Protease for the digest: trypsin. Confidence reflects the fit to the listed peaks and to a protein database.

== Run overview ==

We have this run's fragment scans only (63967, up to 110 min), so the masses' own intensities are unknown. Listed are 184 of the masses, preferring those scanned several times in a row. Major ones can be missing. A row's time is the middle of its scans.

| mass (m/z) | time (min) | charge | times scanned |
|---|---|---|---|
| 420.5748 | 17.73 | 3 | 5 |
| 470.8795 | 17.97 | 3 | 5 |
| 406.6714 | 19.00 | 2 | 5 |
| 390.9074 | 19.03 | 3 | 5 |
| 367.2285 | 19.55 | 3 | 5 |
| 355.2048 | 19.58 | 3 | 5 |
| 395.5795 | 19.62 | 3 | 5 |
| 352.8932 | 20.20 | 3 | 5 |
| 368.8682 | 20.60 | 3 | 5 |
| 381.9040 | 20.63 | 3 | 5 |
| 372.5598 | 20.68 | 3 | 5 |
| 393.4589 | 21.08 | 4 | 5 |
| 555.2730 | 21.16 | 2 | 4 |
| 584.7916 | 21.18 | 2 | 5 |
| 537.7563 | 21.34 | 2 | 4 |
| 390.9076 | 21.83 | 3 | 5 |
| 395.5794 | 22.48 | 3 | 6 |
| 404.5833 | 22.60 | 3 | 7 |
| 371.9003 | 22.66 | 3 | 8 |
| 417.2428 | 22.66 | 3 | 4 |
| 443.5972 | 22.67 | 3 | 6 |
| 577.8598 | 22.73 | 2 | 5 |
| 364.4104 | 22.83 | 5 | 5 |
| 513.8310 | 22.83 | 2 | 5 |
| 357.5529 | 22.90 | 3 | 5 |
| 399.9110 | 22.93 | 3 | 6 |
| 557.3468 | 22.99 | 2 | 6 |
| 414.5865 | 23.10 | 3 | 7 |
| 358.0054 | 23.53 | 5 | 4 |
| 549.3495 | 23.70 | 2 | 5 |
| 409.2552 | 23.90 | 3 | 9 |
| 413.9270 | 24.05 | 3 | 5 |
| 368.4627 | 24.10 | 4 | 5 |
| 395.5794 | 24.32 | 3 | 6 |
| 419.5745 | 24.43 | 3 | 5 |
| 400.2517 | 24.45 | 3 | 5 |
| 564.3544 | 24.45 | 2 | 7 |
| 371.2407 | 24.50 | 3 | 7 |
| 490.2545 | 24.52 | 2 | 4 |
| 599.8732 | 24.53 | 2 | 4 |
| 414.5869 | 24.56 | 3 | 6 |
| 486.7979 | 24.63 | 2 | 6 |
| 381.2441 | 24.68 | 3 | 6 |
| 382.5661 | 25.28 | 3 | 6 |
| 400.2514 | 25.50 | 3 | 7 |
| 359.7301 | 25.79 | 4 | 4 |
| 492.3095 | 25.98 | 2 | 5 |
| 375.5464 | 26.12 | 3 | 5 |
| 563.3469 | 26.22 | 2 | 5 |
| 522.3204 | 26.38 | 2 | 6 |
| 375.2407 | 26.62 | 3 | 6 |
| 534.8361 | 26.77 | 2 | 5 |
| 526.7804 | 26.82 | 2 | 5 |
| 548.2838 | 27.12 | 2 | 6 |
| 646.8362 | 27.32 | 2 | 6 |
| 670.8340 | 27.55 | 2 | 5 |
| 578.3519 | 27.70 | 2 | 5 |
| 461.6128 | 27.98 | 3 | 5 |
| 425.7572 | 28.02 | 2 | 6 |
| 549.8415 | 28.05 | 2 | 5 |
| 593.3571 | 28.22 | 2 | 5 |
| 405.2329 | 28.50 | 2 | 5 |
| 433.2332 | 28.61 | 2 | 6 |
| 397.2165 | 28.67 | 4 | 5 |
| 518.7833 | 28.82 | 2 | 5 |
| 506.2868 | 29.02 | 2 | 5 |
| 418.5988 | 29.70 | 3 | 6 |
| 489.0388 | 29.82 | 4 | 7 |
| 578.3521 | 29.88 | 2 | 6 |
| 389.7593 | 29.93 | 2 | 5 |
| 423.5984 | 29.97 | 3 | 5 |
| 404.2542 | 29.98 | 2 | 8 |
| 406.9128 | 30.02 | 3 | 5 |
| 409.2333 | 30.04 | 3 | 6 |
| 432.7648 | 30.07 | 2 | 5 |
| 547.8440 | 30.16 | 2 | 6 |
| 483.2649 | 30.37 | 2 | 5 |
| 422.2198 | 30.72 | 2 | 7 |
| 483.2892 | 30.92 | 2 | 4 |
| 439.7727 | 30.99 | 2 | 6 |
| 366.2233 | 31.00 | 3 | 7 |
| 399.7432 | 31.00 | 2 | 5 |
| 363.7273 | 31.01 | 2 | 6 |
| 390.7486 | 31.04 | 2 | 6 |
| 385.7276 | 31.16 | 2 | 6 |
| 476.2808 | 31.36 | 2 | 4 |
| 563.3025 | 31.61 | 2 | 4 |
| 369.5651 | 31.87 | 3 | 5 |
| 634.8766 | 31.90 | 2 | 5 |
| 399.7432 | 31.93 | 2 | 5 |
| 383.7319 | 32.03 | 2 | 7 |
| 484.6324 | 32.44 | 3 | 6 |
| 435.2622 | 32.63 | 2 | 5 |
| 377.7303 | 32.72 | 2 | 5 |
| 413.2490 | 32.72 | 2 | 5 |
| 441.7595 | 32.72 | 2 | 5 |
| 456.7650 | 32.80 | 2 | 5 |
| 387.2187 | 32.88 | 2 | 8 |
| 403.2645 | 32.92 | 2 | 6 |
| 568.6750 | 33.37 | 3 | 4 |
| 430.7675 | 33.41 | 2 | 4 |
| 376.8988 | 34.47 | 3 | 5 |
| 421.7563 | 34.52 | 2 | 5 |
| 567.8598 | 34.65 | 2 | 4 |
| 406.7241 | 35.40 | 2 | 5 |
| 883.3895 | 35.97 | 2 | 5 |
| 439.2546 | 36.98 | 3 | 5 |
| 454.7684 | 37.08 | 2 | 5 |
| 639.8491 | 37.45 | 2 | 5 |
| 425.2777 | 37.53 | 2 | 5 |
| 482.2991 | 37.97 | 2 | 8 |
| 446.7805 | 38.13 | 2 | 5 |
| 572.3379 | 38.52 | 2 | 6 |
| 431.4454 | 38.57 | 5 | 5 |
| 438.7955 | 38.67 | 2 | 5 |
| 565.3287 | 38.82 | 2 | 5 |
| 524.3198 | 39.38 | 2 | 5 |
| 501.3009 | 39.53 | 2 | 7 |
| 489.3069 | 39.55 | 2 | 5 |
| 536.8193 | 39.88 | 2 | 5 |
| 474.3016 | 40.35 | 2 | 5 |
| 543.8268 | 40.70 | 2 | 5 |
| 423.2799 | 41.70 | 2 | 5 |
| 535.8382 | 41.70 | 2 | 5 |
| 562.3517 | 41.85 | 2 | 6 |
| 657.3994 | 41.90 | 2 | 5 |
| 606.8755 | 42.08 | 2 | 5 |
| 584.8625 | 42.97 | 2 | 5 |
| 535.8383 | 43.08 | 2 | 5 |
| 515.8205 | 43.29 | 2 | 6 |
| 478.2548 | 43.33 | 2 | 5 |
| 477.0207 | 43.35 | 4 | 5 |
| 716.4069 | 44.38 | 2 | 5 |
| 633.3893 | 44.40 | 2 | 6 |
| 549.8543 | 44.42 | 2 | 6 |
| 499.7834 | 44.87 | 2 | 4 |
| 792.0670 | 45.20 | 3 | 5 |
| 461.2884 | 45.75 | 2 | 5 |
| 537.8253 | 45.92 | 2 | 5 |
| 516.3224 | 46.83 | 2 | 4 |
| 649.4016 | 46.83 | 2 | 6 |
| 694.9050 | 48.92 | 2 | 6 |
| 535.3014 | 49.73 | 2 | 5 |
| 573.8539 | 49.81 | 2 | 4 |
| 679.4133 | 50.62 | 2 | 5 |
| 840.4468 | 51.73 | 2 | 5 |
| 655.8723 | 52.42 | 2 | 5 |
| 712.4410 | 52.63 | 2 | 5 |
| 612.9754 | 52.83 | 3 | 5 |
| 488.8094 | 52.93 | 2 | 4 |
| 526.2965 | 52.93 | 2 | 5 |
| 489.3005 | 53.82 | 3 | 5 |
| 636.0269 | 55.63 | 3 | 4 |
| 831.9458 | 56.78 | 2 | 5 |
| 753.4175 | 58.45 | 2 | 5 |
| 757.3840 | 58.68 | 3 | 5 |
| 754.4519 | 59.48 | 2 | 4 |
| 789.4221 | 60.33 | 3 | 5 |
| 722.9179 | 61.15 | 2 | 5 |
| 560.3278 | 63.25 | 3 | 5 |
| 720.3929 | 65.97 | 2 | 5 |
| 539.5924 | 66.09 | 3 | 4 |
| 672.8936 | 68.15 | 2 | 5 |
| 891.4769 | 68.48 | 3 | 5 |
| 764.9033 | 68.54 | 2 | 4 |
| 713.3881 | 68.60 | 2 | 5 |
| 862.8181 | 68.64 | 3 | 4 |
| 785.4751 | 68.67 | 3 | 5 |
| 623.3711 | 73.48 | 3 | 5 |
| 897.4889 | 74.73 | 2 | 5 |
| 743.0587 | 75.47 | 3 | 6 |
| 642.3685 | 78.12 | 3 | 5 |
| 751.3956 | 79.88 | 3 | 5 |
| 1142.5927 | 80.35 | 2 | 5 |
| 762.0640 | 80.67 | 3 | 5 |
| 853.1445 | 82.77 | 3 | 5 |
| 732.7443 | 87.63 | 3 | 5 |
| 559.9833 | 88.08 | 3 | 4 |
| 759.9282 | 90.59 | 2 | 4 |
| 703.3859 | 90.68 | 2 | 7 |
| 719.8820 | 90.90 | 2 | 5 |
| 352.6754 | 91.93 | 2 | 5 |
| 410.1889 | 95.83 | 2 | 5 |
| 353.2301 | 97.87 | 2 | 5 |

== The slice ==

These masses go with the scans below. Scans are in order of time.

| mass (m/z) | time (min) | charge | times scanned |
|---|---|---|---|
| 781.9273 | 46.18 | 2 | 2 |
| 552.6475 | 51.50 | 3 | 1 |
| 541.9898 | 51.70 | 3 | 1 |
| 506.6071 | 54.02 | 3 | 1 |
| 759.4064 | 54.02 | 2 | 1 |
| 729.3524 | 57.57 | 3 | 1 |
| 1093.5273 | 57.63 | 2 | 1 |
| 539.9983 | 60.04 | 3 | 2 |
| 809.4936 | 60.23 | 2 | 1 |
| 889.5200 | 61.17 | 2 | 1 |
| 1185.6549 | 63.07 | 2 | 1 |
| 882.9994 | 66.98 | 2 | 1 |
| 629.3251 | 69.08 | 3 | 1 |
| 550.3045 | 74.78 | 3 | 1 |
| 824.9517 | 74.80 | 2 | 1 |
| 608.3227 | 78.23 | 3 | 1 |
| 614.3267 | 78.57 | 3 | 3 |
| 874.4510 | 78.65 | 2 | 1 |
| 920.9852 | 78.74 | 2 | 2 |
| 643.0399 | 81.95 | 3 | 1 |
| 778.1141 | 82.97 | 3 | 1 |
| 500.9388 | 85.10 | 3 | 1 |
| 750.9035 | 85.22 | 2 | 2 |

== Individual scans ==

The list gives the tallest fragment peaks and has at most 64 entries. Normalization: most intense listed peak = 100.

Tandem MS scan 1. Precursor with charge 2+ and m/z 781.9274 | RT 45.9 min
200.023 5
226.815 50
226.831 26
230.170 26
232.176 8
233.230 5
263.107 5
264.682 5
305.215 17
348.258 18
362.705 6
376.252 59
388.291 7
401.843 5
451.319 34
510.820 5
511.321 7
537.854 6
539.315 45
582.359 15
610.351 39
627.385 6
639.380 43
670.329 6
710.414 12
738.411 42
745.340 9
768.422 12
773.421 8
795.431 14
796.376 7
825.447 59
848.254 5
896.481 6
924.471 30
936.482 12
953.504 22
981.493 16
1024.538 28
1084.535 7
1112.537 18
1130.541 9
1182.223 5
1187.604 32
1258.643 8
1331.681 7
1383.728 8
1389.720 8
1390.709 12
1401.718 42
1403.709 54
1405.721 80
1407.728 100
Labelled peaks:
ion	m/z
tag ion	305.215
a1	348.258
b1	376.252
y1	451.319
a2	511.321
b2	539.315
y2	582.359
b3	610.351
y3	639.380
a4	710.414
b4	738.411
y4	768.422
prec-17(2+)	773.421
b5	795.431
y5	825.447
a6	896.481
b6	924.471
y6-17	936.482
y6	953.504
b7	981.493
y7	1024.538
a8	1084.535
b8	1112.537
y8	1187.604
Leading candidate: [TMTpro]-AYAQGEGMK[TMTpro] (confidence 99%)

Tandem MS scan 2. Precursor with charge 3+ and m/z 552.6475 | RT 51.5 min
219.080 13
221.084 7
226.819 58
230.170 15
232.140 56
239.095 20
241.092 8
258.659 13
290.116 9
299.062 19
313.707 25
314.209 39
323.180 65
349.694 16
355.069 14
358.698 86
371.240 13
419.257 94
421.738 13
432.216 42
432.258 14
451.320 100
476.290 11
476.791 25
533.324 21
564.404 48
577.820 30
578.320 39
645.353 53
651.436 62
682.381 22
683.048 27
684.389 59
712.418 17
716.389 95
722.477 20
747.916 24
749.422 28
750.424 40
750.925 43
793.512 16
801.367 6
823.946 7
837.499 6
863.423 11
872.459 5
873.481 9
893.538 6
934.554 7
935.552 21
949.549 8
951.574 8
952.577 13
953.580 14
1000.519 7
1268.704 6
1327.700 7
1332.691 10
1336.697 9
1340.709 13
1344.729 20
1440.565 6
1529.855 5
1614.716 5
Labelled peaks:
ion	m/z
internal AM[Oxidation]A	290.116
b1	419.257
y1	451.320
y2	564.404
b3	645.353
y3	651.436
b4	716.389
y4	722.477
y5	793.512
b5	863.423
Leading candidate: [TMTpro]-NPEAM[Oxidation]AASLK[TMTpro] (confidence 99%)

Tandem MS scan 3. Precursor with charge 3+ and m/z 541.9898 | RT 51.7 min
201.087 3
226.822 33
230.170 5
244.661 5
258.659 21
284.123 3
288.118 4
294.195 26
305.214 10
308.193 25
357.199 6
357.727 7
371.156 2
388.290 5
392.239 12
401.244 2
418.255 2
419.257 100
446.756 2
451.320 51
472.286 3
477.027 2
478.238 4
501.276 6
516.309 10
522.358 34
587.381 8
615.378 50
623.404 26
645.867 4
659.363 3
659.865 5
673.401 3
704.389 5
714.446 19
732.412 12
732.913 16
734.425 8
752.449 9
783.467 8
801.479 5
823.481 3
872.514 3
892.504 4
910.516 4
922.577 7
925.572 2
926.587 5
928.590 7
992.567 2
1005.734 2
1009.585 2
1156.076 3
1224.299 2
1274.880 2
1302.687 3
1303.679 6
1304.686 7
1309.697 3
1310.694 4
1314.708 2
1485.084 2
Labelled peaks:
ion	m/z
internal AE	201.087
internal SAE	288.118
tag ion	305.214
b1	419.257
y6-18(2+)	446.756
y1	451.320
b2	516.309
y2	522.358
a3	587.381
b3	615.378
y3	623.404
b4	714.446
y4	752.449
b5-18	783.467
b5	801.479
y5	823.481
b6	872.514
y6-18	892.504
y6	910.516
y7-17	992.567
y7	1009.585
Leading candidate: [TMTpro]-NPVVSAETAK[TMTpro] (confidence 99%)

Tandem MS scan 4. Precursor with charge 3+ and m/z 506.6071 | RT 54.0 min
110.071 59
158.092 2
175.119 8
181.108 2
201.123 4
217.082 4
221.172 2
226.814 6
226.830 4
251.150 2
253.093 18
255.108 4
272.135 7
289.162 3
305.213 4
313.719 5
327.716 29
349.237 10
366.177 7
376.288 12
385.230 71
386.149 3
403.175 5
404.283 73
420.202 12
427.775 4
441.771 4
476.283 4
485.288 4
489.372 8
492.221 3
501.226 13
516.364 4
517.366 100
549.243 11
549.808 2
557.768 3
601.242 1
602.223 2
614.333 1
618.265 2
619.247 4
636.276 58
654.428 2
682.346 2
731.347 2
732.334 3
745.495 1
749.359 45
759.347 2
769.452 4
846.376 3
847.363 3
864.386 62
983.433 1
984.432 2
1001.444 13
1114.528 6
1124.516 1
Labelled peaks:
ion	m/z
H immonium	110.071
y1-17	158.092
y1	175.119
internal IS	201.123
internal SE	217.082
internal IH	251.150
internal HD	253.093
y2-17	272.135
y2	289.162
tag ion	305.213
b3(2+)	327.716
y6-18(2+)	366.177
a1	376.288
b4(2+)	385.230
y3-17	403.175
b1	404.283
y3	420.202
b5(2+)	441.771
b6-18(2+)	476.283
b6(2+)	485.288
a2	489.372
y8-18(2+)	492.221
y8(2+)	501.226
b2	517.366
y4	549.243
b7(2+)	549.808
y9(2+)	557.768
y5-18	618.265
y5-17	619.247
y5	636.276
b3	654.428
y6-18	731.347
y6-17	732.334
y6	749.359
b4	769.452
y7-18	846.376
y7-17	847.363
y7	864.386
y8-18	983.433
y8	1001.444
y9	1114.528
Leading candidate: [TMTpro]-VIHDISEMNR (confidence 99%)

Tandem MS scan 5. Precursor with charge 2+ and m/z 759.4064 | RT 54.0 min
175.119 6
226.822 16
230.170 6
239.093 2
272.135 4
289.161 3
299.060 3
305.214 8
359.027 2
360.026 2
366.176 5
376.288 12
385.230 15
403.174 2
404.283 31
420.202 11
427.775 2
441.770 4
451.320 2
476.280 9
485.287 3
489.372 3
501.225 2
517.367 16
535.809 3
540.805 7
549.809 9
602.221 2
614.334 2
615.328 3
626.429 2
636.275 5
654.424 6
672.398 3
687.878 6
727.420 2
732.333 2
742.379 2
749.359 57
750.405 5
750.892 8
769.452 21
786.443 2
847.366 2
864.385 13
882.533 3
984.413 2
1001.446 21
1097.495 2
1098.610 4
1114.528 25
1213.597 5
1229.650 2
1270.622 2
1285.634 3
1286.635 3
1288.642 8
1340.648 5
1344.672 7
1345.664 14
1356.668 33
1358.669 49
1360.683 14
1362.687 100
Same neutral mass as scan 4, in a different charge state and at about the same time. Shared peaks include scan 4's y2, y3, y5, y6, y7, y8, y8(2+) and y9.
Labelled peaks:
ion	m/z
y1	175.119
y2-17	272.135
y2	289.161
tag ion	305.214
y6-18(2+)	366.176
a1	376.288
y3-17	403.174
b1	404.283
y3	420.202
b5(2+)	441.770
b6-18(2+)	476.280
b6(2+)	485.287
a2	489.372
y8(2+)	501.225
b2	517.367
b7-18(2+)	540.805
b7(2+)	549.809
b8(2+)	615.328
a3	626.429
y5	636.275
b3	654.424
y6-17	732.333
y6	749.359
prec-18(2+)	750.405
prec-17(2+)	750.892
b4	769.452
y7-17	847.366
y7	864.385
b5	882.533
y8-17	984.413
y8	1001.446
y9-17	1097.495
b7	1098.610
y9	1114.528
b8	1229.650
Leading candidate: [TMTpro]-VIHDISEMNR (confidence 99%)

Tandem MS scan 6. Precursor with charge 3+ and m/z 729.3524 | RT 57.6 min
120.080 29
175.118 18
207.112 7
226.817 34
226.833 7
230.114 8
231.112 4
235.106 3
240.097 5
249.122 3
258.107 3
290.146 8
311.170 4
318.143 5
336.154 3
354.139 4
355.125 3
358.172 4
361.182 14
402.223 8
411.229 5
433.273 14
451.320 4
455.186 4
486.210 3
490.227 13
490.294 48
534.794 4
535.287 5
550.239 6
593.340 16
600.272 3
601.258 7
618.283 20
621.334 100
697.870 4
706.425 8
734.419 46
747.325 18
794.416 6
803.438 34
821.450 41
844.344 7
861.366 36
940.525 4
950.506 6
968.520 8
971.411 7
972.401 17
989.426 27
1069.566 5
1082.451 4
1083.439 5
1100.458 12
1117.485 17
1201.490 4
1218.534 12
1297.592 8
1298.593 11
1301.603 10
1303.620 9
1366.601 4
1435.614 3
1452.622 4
Labelled peaks:
ion	m/z
F immonium	120.080
y1	175.118
internal SF-28	207.112
internal TQ	230.114
internal FT-18	231.112
internal SF	235.106
internal EQ-18	240.097
internal FT	249.122
internal EQ	258.107
y2	290.146
internal SFT-18	318.143
internal SFT	336.154
internal TQQ	358.172
y3	361.182
b1	433.273
y8-18(2+)	486.210
y4	490.227
b2	490.294
y9-18(2+)	550.239
a3	593.340
y5-18	600.272
y5-17	601.258
y5	618.283
b3	621.334
a4	706.425
b4	734.419
y6	747.325
b5-18	803.438
b5	821.450
y7-17	844.344
y7	861.366
a6	940.525
b6-18	950.506
b6	968.520
y8-18	971.411
y8-17	972.401
y8	989.426
b7	1069.566
y9-17	1100.458
y9	1117.485
y10	1218.534
y12-17	1435.614
y12	1452.622
Leading candidate: [TMTpro]-QGMISFTQQNEQEADR (confidence 99%)

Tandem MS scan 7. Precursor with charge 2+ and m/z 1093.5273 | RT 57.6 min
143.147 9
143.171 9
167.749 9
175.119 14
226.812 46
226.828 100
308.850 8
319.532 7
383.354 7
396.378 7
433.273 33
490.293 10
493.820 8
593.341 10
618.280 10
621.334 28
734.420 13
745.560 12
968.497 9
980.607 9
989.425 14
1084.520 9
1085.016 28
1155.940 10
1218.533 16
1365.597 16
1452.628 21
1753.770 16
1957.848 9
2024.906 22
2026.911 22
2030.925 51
The same neutral mass as scan 6, in a different charge state and at about the same time. Shared peaks include that scan's b2, b3, b4, y1, y5, y8, y10 and y12.
Labelled peaks:
ion	m/z
y1	175.119
b1	433.273
b2	490.293
a3	593.341
y5	618.280
b3	621.334
b4	734.420
y8	989.425
prec-18(2+)	1084.520
prec-17(2+)	1085.016
y10	1218.533
y11	1365.597
y12	1452.628
y15	1753.770
Leading candidate: [TMTpro]-QGMISFTQQNEQEADR (confidence 99%)

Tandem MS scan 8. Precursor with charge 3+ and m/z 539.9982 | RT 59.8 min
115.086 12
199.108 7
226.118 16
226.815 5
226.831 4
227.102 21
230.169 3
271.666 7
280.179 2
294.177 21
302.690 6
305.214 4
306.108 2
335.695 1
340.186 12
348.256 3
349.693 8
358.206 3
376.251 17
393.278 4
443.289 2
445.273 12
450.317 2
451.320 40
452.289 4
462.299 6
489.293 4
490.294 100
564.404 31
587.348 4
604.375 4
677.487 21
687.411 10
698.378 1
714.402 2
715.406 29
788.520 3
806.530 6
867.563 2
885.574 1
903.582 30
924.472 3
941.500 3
Labelled peaks:
ion	m/z
internal PE-28	199.108
internal PQ	226.118
internal PE	227.102
tag ion	305.214
internal PEL	340.186
a1	348.256
b1	376.251
y5-18(2+)	443.289
y1	451.320
a2	462.299
b2	490.294
y2	564.404
b3	587.348
y3	677.487
a4	687.411
b4-17	698.378
b4	715.406
y4-18	788.520
y4	806.530
y5-18	885.574
y5	903.582
b6-17	924.472
b6	941.500
Leading candidate: [TMTpro]-ANPQPELLK[TMTpro] (confidence 99%)

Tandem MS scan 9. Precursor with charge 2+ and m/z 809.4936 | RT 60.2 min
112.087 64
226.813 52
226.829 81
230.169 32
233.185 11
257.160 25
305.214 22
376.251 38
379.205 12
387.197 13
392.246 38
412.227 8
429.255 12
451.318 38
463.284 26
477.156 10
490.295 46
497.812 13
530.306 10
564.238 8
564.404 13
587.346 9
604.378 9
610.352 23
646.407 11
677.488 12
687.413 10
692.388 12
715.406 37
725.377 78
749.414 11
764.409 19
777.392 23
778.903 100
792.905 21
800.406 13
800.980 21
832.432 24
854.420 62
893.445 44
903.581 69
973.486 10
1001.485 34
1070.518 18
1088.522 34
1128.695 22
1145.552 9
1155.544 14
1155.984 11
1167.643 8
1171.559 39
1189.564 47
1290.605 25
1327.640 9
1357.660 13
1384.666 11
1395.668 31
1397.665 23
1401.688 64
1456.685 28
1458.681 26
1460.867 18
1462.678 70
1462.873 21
The same neutral mass as scan 8, in a different charge state and at about the same time. Shared peaks include scan 8's b1, b2, b3, b4, y1, y2, y3 and y5.
Labelled peaks:
ion	m/z
tag ion	305.214
b1	376.251
y1	451.318
b2	490.295
y2	564.404
b3	587.346
y3	677.488
a4	687.413
b4	715.406
prec-17(2+)	800.980
y5	903.581
y7	1128.695
Leading candidate: [TMTpro]-ANPQPELLK[TMTpro] (confidence 99%)

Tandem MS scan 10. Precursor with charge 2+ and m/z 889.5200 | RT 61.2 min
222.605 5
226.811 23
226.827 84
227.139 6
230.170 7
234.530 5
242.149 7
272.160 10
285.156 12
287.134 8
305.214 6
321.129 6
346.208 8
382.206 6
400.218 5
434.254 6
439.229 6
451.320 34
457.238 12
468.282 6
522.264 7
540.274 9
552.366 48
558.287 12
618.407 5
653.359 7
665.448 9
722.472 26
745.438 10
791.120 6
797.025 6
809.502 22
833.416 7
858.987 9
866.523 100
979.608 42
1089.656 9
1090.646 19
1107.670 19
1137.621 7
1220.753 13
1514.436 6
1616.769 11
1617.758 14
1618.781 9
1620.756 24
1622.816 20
Labelled peaks:
ion	m/z
internal IQ	242.149
b3	272.160
internal VGQ	285.156
internal GQT	287.134
tag ion	305.214
internal GQTI	400.218
b5-18	439.229
y1	451.320
b5	457.238
b6-18	540.274
y2	552.366
b6	558.287
b7-18	653.359
y3	665.448
y4	722.472
y5	809.502
y6	866.523
y7	979.608
y8-18	1089.656
y8-17	1090.646
y8	1107.670
y9	1220.753
Leading candidate: TAVGQTIQIGSGITK[TMTpro] (confidence 98%)

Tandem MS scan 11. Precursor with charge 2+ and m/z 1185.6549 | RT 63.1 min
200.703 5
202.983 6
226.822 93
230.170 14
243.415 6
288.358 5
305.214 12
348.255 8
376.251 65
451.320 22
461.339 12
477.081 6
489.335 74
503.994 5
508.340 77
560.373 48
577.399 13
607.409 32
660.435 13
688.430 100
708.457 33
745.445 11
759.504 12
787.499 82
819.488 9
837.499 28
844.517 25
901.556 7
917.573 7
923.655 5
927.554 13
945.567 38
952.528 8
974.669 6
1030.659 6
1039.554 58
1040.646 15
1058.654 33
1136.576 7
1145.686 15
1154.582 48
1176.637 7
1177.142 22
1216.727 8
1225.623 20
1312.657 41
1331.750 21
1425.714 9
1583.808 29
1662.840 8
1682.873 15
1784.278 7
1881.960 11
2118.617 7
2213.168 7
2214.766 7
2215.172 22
Labelled peaks:
ion	m/z
tag ion	305.214
a1	348.255
b1	376.251
y1	451.320
a2	461.339
b2	489.335
y2	508.340
b3	560.373
y3	607.409
a4	660.435
b4	688.430
y4	708.457
a5	759.504
b5	787.499
y5-18	819.488
y5	837.499
b6	844.517
a7	917.573
b7-18	927.554
b7	945.567
y6	952.528
a8	1030.659
y7	1039.554
b8-18	1040.646
b8	1058.654
y8-18	1136.576
b9	1145.686
y8	1154.582
prec-18(2+)	1176.637
prec-17(2+)	1177.142
b10	1216.727
y9	1225.623
y10	1312.657
b11	1331.750
y13	1583.808
b14	1662.840
y14	1682.873
y16	1881.960
Leading candidate: [TMTpro]-AIAQVGTISAN[Deamidated]SDETVGK[TMTpro] (confidence 99%)

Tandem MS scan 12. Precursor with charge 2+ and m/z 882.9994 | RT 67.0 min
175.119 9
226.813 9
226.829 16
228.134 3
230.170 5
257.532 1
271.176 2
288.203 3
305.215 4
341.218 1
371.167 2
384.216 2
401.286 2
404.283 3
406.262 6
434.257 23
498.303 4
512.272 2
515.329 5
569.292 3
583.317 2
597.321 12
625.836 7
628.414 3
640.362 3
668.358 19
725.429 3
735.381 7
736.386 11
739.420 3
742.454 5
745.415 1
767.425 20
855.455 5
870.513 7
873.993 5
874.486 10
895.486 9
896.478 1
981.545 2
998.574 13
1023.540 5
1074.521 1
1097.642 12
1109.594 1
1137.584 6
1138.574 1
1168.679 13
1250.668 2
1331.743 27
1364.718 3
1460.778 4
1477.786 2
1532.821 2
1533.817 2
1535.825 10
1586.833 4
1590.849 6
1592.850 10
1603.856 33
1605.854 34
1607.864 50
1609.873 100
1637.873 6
Labelled peaks:
ion	m/z
y1	175.119
internal VQ	228.134
y2-17	271.176
y2	288.203
tag ion	305.215
internal INI	341.218
internal QQN	371.167
y3	401.286
a1	406.262
b1	434.257
y4-17	498.303
y4	515.329
b2	597.321
y5	628.414
a3	640.362
b3	668.358
y6-17	725.429
y6	742.454
b4	767.425
y7	870.513
prec-18(2+)	873.993
prec-17(2+)	874.486
b5	895.486
y8-17	981.545
y8	998.574
b6	1023.540
y9	1097.642
a7	1109.594
b7	1137.584
y10	1168.679
b8	1250.668
y11	1331.743
b9	1364.718
b10-17	1460.778
b10	1477.786
Leading candidate: [TMTpro]-EYAVQQNINILR (confidence 99%)

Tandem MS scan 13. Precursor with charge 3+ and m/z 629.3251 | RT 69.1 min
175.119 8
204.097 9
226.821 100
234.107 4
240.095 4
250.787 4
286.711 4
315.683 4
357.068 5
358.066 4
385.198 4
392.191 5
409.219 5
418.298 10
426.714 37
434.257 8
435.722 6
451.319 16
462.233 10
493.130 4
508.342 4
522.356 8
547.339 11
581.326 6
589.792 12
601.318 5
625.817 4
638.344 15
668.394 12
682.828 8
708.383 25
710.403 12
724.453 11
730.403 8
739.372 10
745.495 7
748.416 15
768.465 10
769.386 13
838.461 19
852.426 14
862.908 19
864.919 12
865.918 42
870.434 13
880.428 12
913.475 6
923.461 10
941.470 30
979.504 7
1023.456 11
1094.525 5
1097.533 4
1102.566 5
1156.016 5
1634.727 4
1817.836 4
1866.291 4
Labelled peaks:
ion	m/z
y1	175.119
y3-17	392.191
y3	409.219
b8(2+)	589.792
y10(2+)	625.817
b9(2+)	682.828
y5	708.383
b10(2+)	739.372
y7	880.428
y8	979.504
y9	1094.525
Leading candidate: [TMTpro]-MAERDVGDWLYAR (confidence 90%)

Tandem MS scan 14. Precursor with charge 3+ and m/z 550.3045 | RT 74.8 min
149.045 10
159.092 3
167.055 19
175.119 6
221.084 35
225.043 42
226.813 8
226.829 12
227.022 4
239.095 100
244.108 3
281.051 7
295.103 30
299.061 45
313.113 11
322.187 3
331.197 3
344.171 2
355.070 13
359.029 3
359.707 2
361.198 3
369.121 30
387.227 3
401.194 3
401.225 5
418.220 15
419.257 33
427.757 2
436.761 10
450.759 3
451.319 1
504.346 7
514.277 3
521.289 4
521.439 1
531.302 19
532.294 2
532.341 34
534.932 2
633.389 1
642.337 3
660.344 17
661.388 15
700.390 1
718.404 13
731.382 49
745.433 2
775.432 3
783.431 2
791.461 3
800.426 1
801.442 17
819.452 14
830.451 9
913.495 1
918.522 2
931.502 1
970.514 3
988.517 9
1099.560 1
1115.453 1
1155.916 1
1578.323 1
Labelled peaks:
ion	m/z
W immonium	159.092
y1	175.119
y2-17	344.171
y2	361.198
y3-17	401.194
y3	418.220
b1	419.257
a2	504.346
y4-17	514.277
y4	531.302
b2	532.341
a3	633.389
y5-18	642.337
y5	660.344
b3	661.388
b4-18	700.390
b4	718.404
y6	731.382
a5	791.461
b5-18	801.442
b5	819.452
y7	830.451
y8-18	913.495
b6	918.522
y8	931.502
y9-18	970.514
y9	988.517
y10-18	1099.560
Leading candidate: [TMTpro]-NIEGTVAEIGWR (confidence 99%)

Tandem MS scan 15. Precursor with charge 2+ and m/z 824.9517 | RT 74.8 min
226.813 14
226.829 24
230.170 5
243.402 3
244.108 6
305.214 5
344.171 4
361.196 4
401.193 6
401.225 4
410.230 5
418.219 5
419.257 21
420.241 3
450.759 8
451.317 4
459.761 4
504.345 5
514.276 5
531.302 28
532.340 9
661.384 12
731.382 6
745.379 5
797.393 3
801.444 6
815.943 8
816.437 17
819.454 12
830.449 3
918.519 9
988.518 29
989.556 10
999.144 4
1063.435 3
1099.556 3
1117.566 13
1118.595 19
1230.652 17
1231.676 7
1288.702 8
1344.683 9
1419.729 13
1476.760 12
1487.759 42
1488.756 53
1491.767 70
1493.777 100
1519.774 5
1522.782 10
The same neutral mass as scan 14, in a different charge state and at about the same time. Shared peaks include scan 14's b5, b6, y2, y3, y4, y6, y7 and y9.
Labelled peaks:
ion	m/z
tag ion	305.214
y2-17	344.171
y2	361.196
y3-17	401.193
y3	418.219
b1	419.257
a2	504.345
y4-17	514.276
y4	531.302
b2	532.340
b3	661.384
y6	731.382
b5-18	801.444
prec-18(2+)	815.943
prec-17(2+)	816.437
b5	819.454
y7	830.449
b6	918.519
y9	988.518
b7	989.556
y10-18	1099.556
y10	1117.566
b8	1118.595
y11	1230.652
b9	1231.676
b10	1288.702
Leading candidate: [TMTpro]-NIEGTVAEIGWR (confidence 99%)

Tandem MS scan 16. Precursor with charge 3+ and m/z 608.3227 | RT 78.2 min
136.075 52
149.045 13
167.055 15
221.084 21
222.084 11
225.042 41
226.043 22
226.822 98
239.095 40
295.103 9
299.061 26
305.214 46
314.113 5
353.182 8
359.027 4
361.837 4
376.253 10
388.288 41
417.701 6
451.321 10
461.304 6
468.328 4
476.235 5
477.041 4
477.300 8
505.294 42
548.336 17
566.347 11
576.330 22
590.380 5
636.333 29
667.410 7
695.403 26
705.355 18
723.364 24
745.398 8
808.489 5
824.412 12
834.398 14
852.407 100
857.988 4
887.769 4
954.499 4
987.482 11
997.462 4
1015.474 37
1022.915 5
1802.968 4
Labelled peaks:
ion	m/z
Y immonium	136.075
tag ion	305.214
b1	376.253
y1	451.321
a2	477.300
b2	505.294
y2	548.336
b3	636.333
y3	695.403
b4-18	705.355
b4	723.364
y4	808.489
a5	824.412
b5-18	834.398
b5	852.407
a6	987.482
b6-18	997.462
b6	1015.474
Leading candidate: [TMTpro]-AEMSEYLFD[Dehydrated]K[TMTpro] (confidence 85%); or another sequence or form (confidence 15%)

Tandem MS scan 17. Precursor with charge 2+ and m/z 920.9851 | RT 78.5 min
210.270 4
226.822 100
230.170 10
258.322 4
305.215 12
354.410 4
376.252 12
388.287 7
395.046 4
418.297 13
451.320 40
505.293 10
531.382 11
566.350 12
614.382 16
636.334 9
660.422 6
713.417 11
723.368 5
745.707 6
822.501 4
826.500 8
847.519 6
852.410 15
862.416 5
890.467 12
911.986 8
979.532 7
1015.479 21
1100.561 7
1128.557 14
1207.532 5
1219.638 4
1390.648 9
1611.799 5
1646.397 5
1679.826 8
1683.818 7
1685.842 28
Relative to scan 16, this peptide measures about 18.01 Da heavier. Recurring here: that scan's b1, b2, b3, b4, b5, b6 and y1. Shifted by that mass: scan 16's y2 to 566.350, y3 to 713.417, y4 to 826.500.
Labelled peaks:
ion	m/z
tag ion	305.215
b1	376.252
y1	451.320
b2	505.293
y2	566.350
b3	636.334
y3	713.417
b4	723.368
y4	826.500
b5	852.410
prec-18(2+)	911.986
b6	1015.479
a7	1100.561
b7	1128.557
b9	1390.648
Leading candidate: [TMTpro]-AEMSEYLFDK[TMTpro] (confidence 99%)

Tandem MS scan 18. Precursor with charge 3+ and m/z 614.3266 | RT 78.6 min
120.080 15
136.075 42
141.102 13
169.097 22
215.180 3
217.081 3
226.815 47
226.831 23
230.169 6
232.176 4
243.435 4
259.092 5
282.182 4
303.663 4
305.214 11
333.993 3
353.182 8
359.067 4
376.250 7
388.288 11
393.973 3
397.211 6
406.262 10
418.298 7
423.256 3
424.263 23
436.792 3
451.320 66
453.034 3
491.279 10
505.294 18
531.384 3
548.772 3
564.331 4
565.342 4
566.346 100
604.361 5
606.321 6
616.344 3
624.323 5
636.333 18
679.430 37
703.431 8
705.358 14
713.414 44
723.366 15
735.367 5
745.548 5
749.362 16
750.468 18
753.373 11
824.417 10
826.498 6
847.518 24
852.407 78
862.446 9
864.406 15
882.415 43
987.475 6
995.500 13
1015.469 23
The same neutral mass as scan 17, at another charge and at about the same time. Recurring here: that scan's b3, b4, b5, b6, y1, y2, y3 and y4.
Labelled peaks:
ion	m/z
F immonium	120.080
Y immonium	136.075
internal SE	217.081
tag ion	305.214
b1	376.250
y1	451.320
b2	505.294
y2	566.346
b3	636.333
b4-18	705.358
y3	713.414
b4	723.366
a5	824.417
y4	826.498
b5	852.407
a6	987.475
b6	1015.469
Leading candidate: [TMTpro]-AEMSEYLFDK[TMTpro] (confidence 99%)

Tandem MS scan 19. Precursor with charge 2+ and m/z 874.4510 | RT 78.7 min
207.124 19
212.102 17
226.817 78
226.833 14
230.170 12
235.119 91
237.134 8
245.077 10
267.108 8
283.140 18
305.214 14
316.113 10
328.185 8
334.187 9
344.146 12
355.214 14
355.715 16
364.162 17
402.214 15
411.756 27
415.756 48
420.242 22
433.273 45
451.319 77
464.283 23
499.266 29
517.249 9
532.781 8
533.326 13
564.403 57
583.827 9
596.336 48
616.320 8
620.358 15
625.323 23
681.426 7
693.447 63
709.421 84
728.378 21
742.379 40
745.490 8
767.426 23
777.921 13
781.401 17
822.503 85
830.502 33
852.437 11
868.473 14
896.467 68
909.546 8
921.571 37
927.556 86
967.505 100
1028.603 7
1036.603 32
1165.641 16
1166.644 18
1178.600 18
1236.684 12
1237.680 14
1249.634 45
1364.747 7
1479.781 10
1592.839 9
Labelled peaks:
ion	m/z
internal APN	283.140
tag ion	305.214
internal PHV	334.187
y3	402.214
b1	420.242
y4	499.266
internal PNAPH	517.249
b2	533.326
internal PNAPHV	616.320
b3	620.358
b11(2+)	742.379
b4	767.426
y7	781.401
y8	852.437
a5	868.473
b5	896.467
b6	967.505
b8	1178.600
b9	1249.634
Leading candidate: [TMTpro]-DISFEAPNAPHVF (confidence 99%)

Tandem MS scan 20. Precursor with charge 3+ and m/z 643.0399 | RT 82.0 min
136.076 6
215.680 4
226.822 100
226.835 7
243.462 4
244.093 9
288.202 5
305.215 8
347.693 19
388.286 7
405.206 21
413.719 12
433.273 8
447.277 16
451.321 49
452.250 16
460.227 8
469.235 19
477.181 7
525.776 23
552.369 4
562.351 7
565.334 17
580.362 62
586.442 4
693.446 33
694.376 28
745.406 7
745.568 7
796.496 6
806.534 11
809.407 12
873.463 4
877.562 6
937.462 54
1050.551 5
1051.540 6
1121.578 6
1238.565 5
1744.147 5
Labelled peaks:
ion	m/z
internal DQ	244.093
tag ion	305.215
y1	451.321
b1	452.250
y2-18	562.351
b2	565.334
y2	580.362
y3	693.446
b3	694.376
b4-64	745.406
y4	806.534
b4	809.407
b5-64	873.463
y5	877.562
b5	937.462
b6	1050.551
b7	1121.578
Leading candidate: [TMTpro]-M[Oxidation]LEDQLALLEK[TMTpro] (confidence 90%); or [TMTpro]-M[Oxidation]LEDQLAILEK[TMTpro] (confidence 10%)
Mass alone cannot separate the I and L versions.

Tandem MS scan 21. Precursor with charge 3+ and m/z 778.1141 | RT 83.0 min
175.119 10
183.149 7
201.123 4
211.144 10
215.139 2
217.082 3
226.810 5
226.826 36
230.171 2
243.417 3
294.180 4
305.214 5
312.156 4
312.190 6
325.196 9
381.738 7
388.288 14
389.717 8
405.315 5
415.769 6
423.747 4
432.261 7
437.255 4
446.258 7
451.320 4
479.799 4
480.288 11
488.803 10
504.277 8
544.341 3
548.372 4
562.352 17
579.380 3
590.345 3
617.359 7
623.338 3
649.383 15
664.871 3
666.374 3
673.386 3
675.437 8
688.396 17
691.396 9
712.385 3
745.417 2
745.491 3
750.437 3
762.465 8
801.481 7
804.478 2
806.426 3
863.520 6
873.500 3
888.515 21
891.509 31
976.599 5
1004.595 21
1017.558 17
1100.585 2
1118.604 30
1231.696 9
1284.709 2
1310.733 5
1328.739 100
Labelled peaks:
ion	m/z
y1	175.119
internal LP-28	183.149
b2	201.123
internal LP	211.144
internal LT	215.139
internal SE	217.082
internal PLT-18	294.180
tag ion	305.214
b3-18	312.156
internal PLT	312.190
b4(2+)	381.738
b5-18(2+)	437.255
b5(2+)	446.258
y4	504.277
internal EK[TMTpro]-18	544.341
internal EK[TMTpro]	562.352
y5	617.359
b9-18(2+)	649.383
y12(2+)	664.871
internal EK[TMTpro]E-18	673.386
internal K[TMTpro]EL	675.437
y6	688.396
internal EK[TMTpro]E	691.396
b4	762.465
y7	801.481
internal EK[TMTpro]EL	804.478
a5	863.520
b5-18	873.500
y8	888.515
b5	891.509
a6	976.599
b6	1004.595
y9	1017.558
y10-18	1100.585
y10	1118.604
y11	1231.696
y12-18	1310.733
y12	1328.739
Leading candidate: LSEK[TMTpro]ELPLTESLALTIDR (confidence 99%)

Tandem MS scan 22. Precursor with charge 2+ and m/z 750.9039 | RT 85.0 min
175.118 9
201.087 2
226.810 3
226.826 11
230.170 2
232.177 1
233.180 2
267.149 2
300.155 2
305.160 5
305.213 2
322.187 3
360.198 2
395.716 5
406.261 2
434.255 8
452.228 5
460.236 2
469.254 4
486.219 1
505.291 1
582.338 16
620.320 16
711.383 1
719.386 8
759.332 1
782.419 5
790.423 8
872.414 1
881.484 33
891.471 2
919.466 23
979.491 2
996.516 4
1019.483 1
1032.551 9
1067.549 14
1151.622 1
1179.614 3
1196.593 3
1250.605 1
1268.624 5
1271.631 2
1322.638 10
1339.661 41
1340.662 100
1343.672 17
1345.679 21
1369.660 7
Labelled peaks:
ion	m/z
y1	175.118
internal AE	201.087
internal VAE	300.155
y2-17	305.160
tag ion	305.213
y2	322.187
a1	406.261
b1	434.255
y3-17	452.228
y3	469.254
b2	505.291
y4	582.338
b3	620.320
y5	711.383
b4	719.386
y6	782.419
b5	790.423
y7	881.484
a6	891.471
b6	919.466
y8-17	979.491
y8	996.516
b7	1032.551
y9	1067.549
a8	1151.622
b8	1179.614
Leading candidate: [TMTpro]-EADVAEIFFR (confidence 99%)

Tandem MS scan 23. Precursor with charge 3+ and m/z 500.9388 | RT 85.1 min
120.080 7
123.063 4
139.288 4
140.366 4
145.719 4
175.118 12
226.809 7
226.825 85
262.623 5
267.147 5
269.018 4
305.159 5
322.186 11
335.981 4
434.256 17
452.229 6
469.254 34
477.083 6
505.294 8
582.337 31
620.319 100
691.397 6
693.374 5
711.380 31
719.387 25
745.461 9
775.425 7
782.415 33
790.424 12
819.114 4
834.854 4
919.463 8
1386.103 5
Same neutral mass as scan 22, in a different charge state and at about the same time. Shared peaks include scan 22's b5, b6, y1, y2, y3, y4, y5 and y6.
Labelled peaks:
ion	m/z
F immonium	120.080
y1	175.118
y2-17	305.159
y2	322.186
b1	434.256
y3-17	452.229
y3	469.254
b2	505.294
y4	582.337
b3	620.319
a4	691.397
y5-18	693.374
y5	711.380
b4	719.387
y6	782.415
b5	790.424
b6	919.463
Leading candidate: [TMTpro]-EADVAEIFFR (confidence 99%)

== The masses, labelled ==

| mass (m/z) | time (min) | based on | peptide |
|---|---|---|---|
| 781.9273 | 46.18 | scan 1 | [TMTpro]-AYAQGEGMK[TMTpro] |
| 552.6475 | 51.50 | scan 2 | [TMTpro]-NPEAM[Oxidation]AASLK[TMTpro] |
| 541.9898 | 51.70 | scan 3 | [TMTpro]-NPVVSAETAK[TMTpro] |
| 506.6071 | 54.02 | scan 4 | [TMTpro]-VIHDISEMNR |
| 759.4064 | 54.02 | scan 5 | [TMTpro]-VIHDISEMNR |
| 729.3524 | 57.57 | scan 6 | [TMTpro]-QGMISFTQQNEQEADR |
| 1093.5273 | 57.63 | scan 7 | [TMTpro]-QGMISFTQQNEQEADR |
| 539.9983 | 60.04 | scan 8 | [TMTpro]-ANPQPELLK[TMTpro] |
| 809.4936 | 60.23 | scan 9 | [TMTpro]-ANPQPELLK[TMTpro] |
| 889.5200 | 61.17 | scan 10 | TAVGQTIQIGSGITK[TMTpro] |
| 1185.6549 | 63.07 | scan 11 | [TMTpro]-AIAQVGTISAN[Deamidated]SDETVGK[TMTpro] |
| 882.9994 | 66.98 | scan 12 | [TMTpro]-EYAVQQNINILR |
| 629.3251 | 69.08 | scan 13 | [TMTpro]-MAERDVGDWLYAR |
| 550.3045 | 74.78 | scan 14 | [TMTpro]-NIEGTVAEIGWR |
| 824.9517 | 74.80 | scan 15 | [TMTpro]-NIEGTVAEIGWR |
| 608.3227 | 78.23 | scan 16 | [TMTpro]-AEMSEYLFD[Dehydrated]K[TMTpro] |
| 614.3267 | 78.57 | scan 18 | [TMTpro]-AEMSEYLFDK[TMTpro] |
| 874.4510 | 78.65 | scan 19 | [TMTpro]-DISFEAPNAPHVF |
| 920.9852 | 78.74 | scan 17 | [TMTpro]-AEMSEYLFDK[TMTpro] |
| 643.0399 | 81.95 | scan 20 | [TMTpro]-M[Oxidation]LEDQLALLEK[TMTpro] |
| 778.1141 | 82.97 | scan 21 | LSEK[TMTpro]ELPLTESLALTIDR |
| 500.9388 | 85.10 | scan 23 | [TMTpro]-EADVAEIFFR |
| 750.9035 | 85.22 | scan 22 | [TMTpro]-EADVAEIFFR |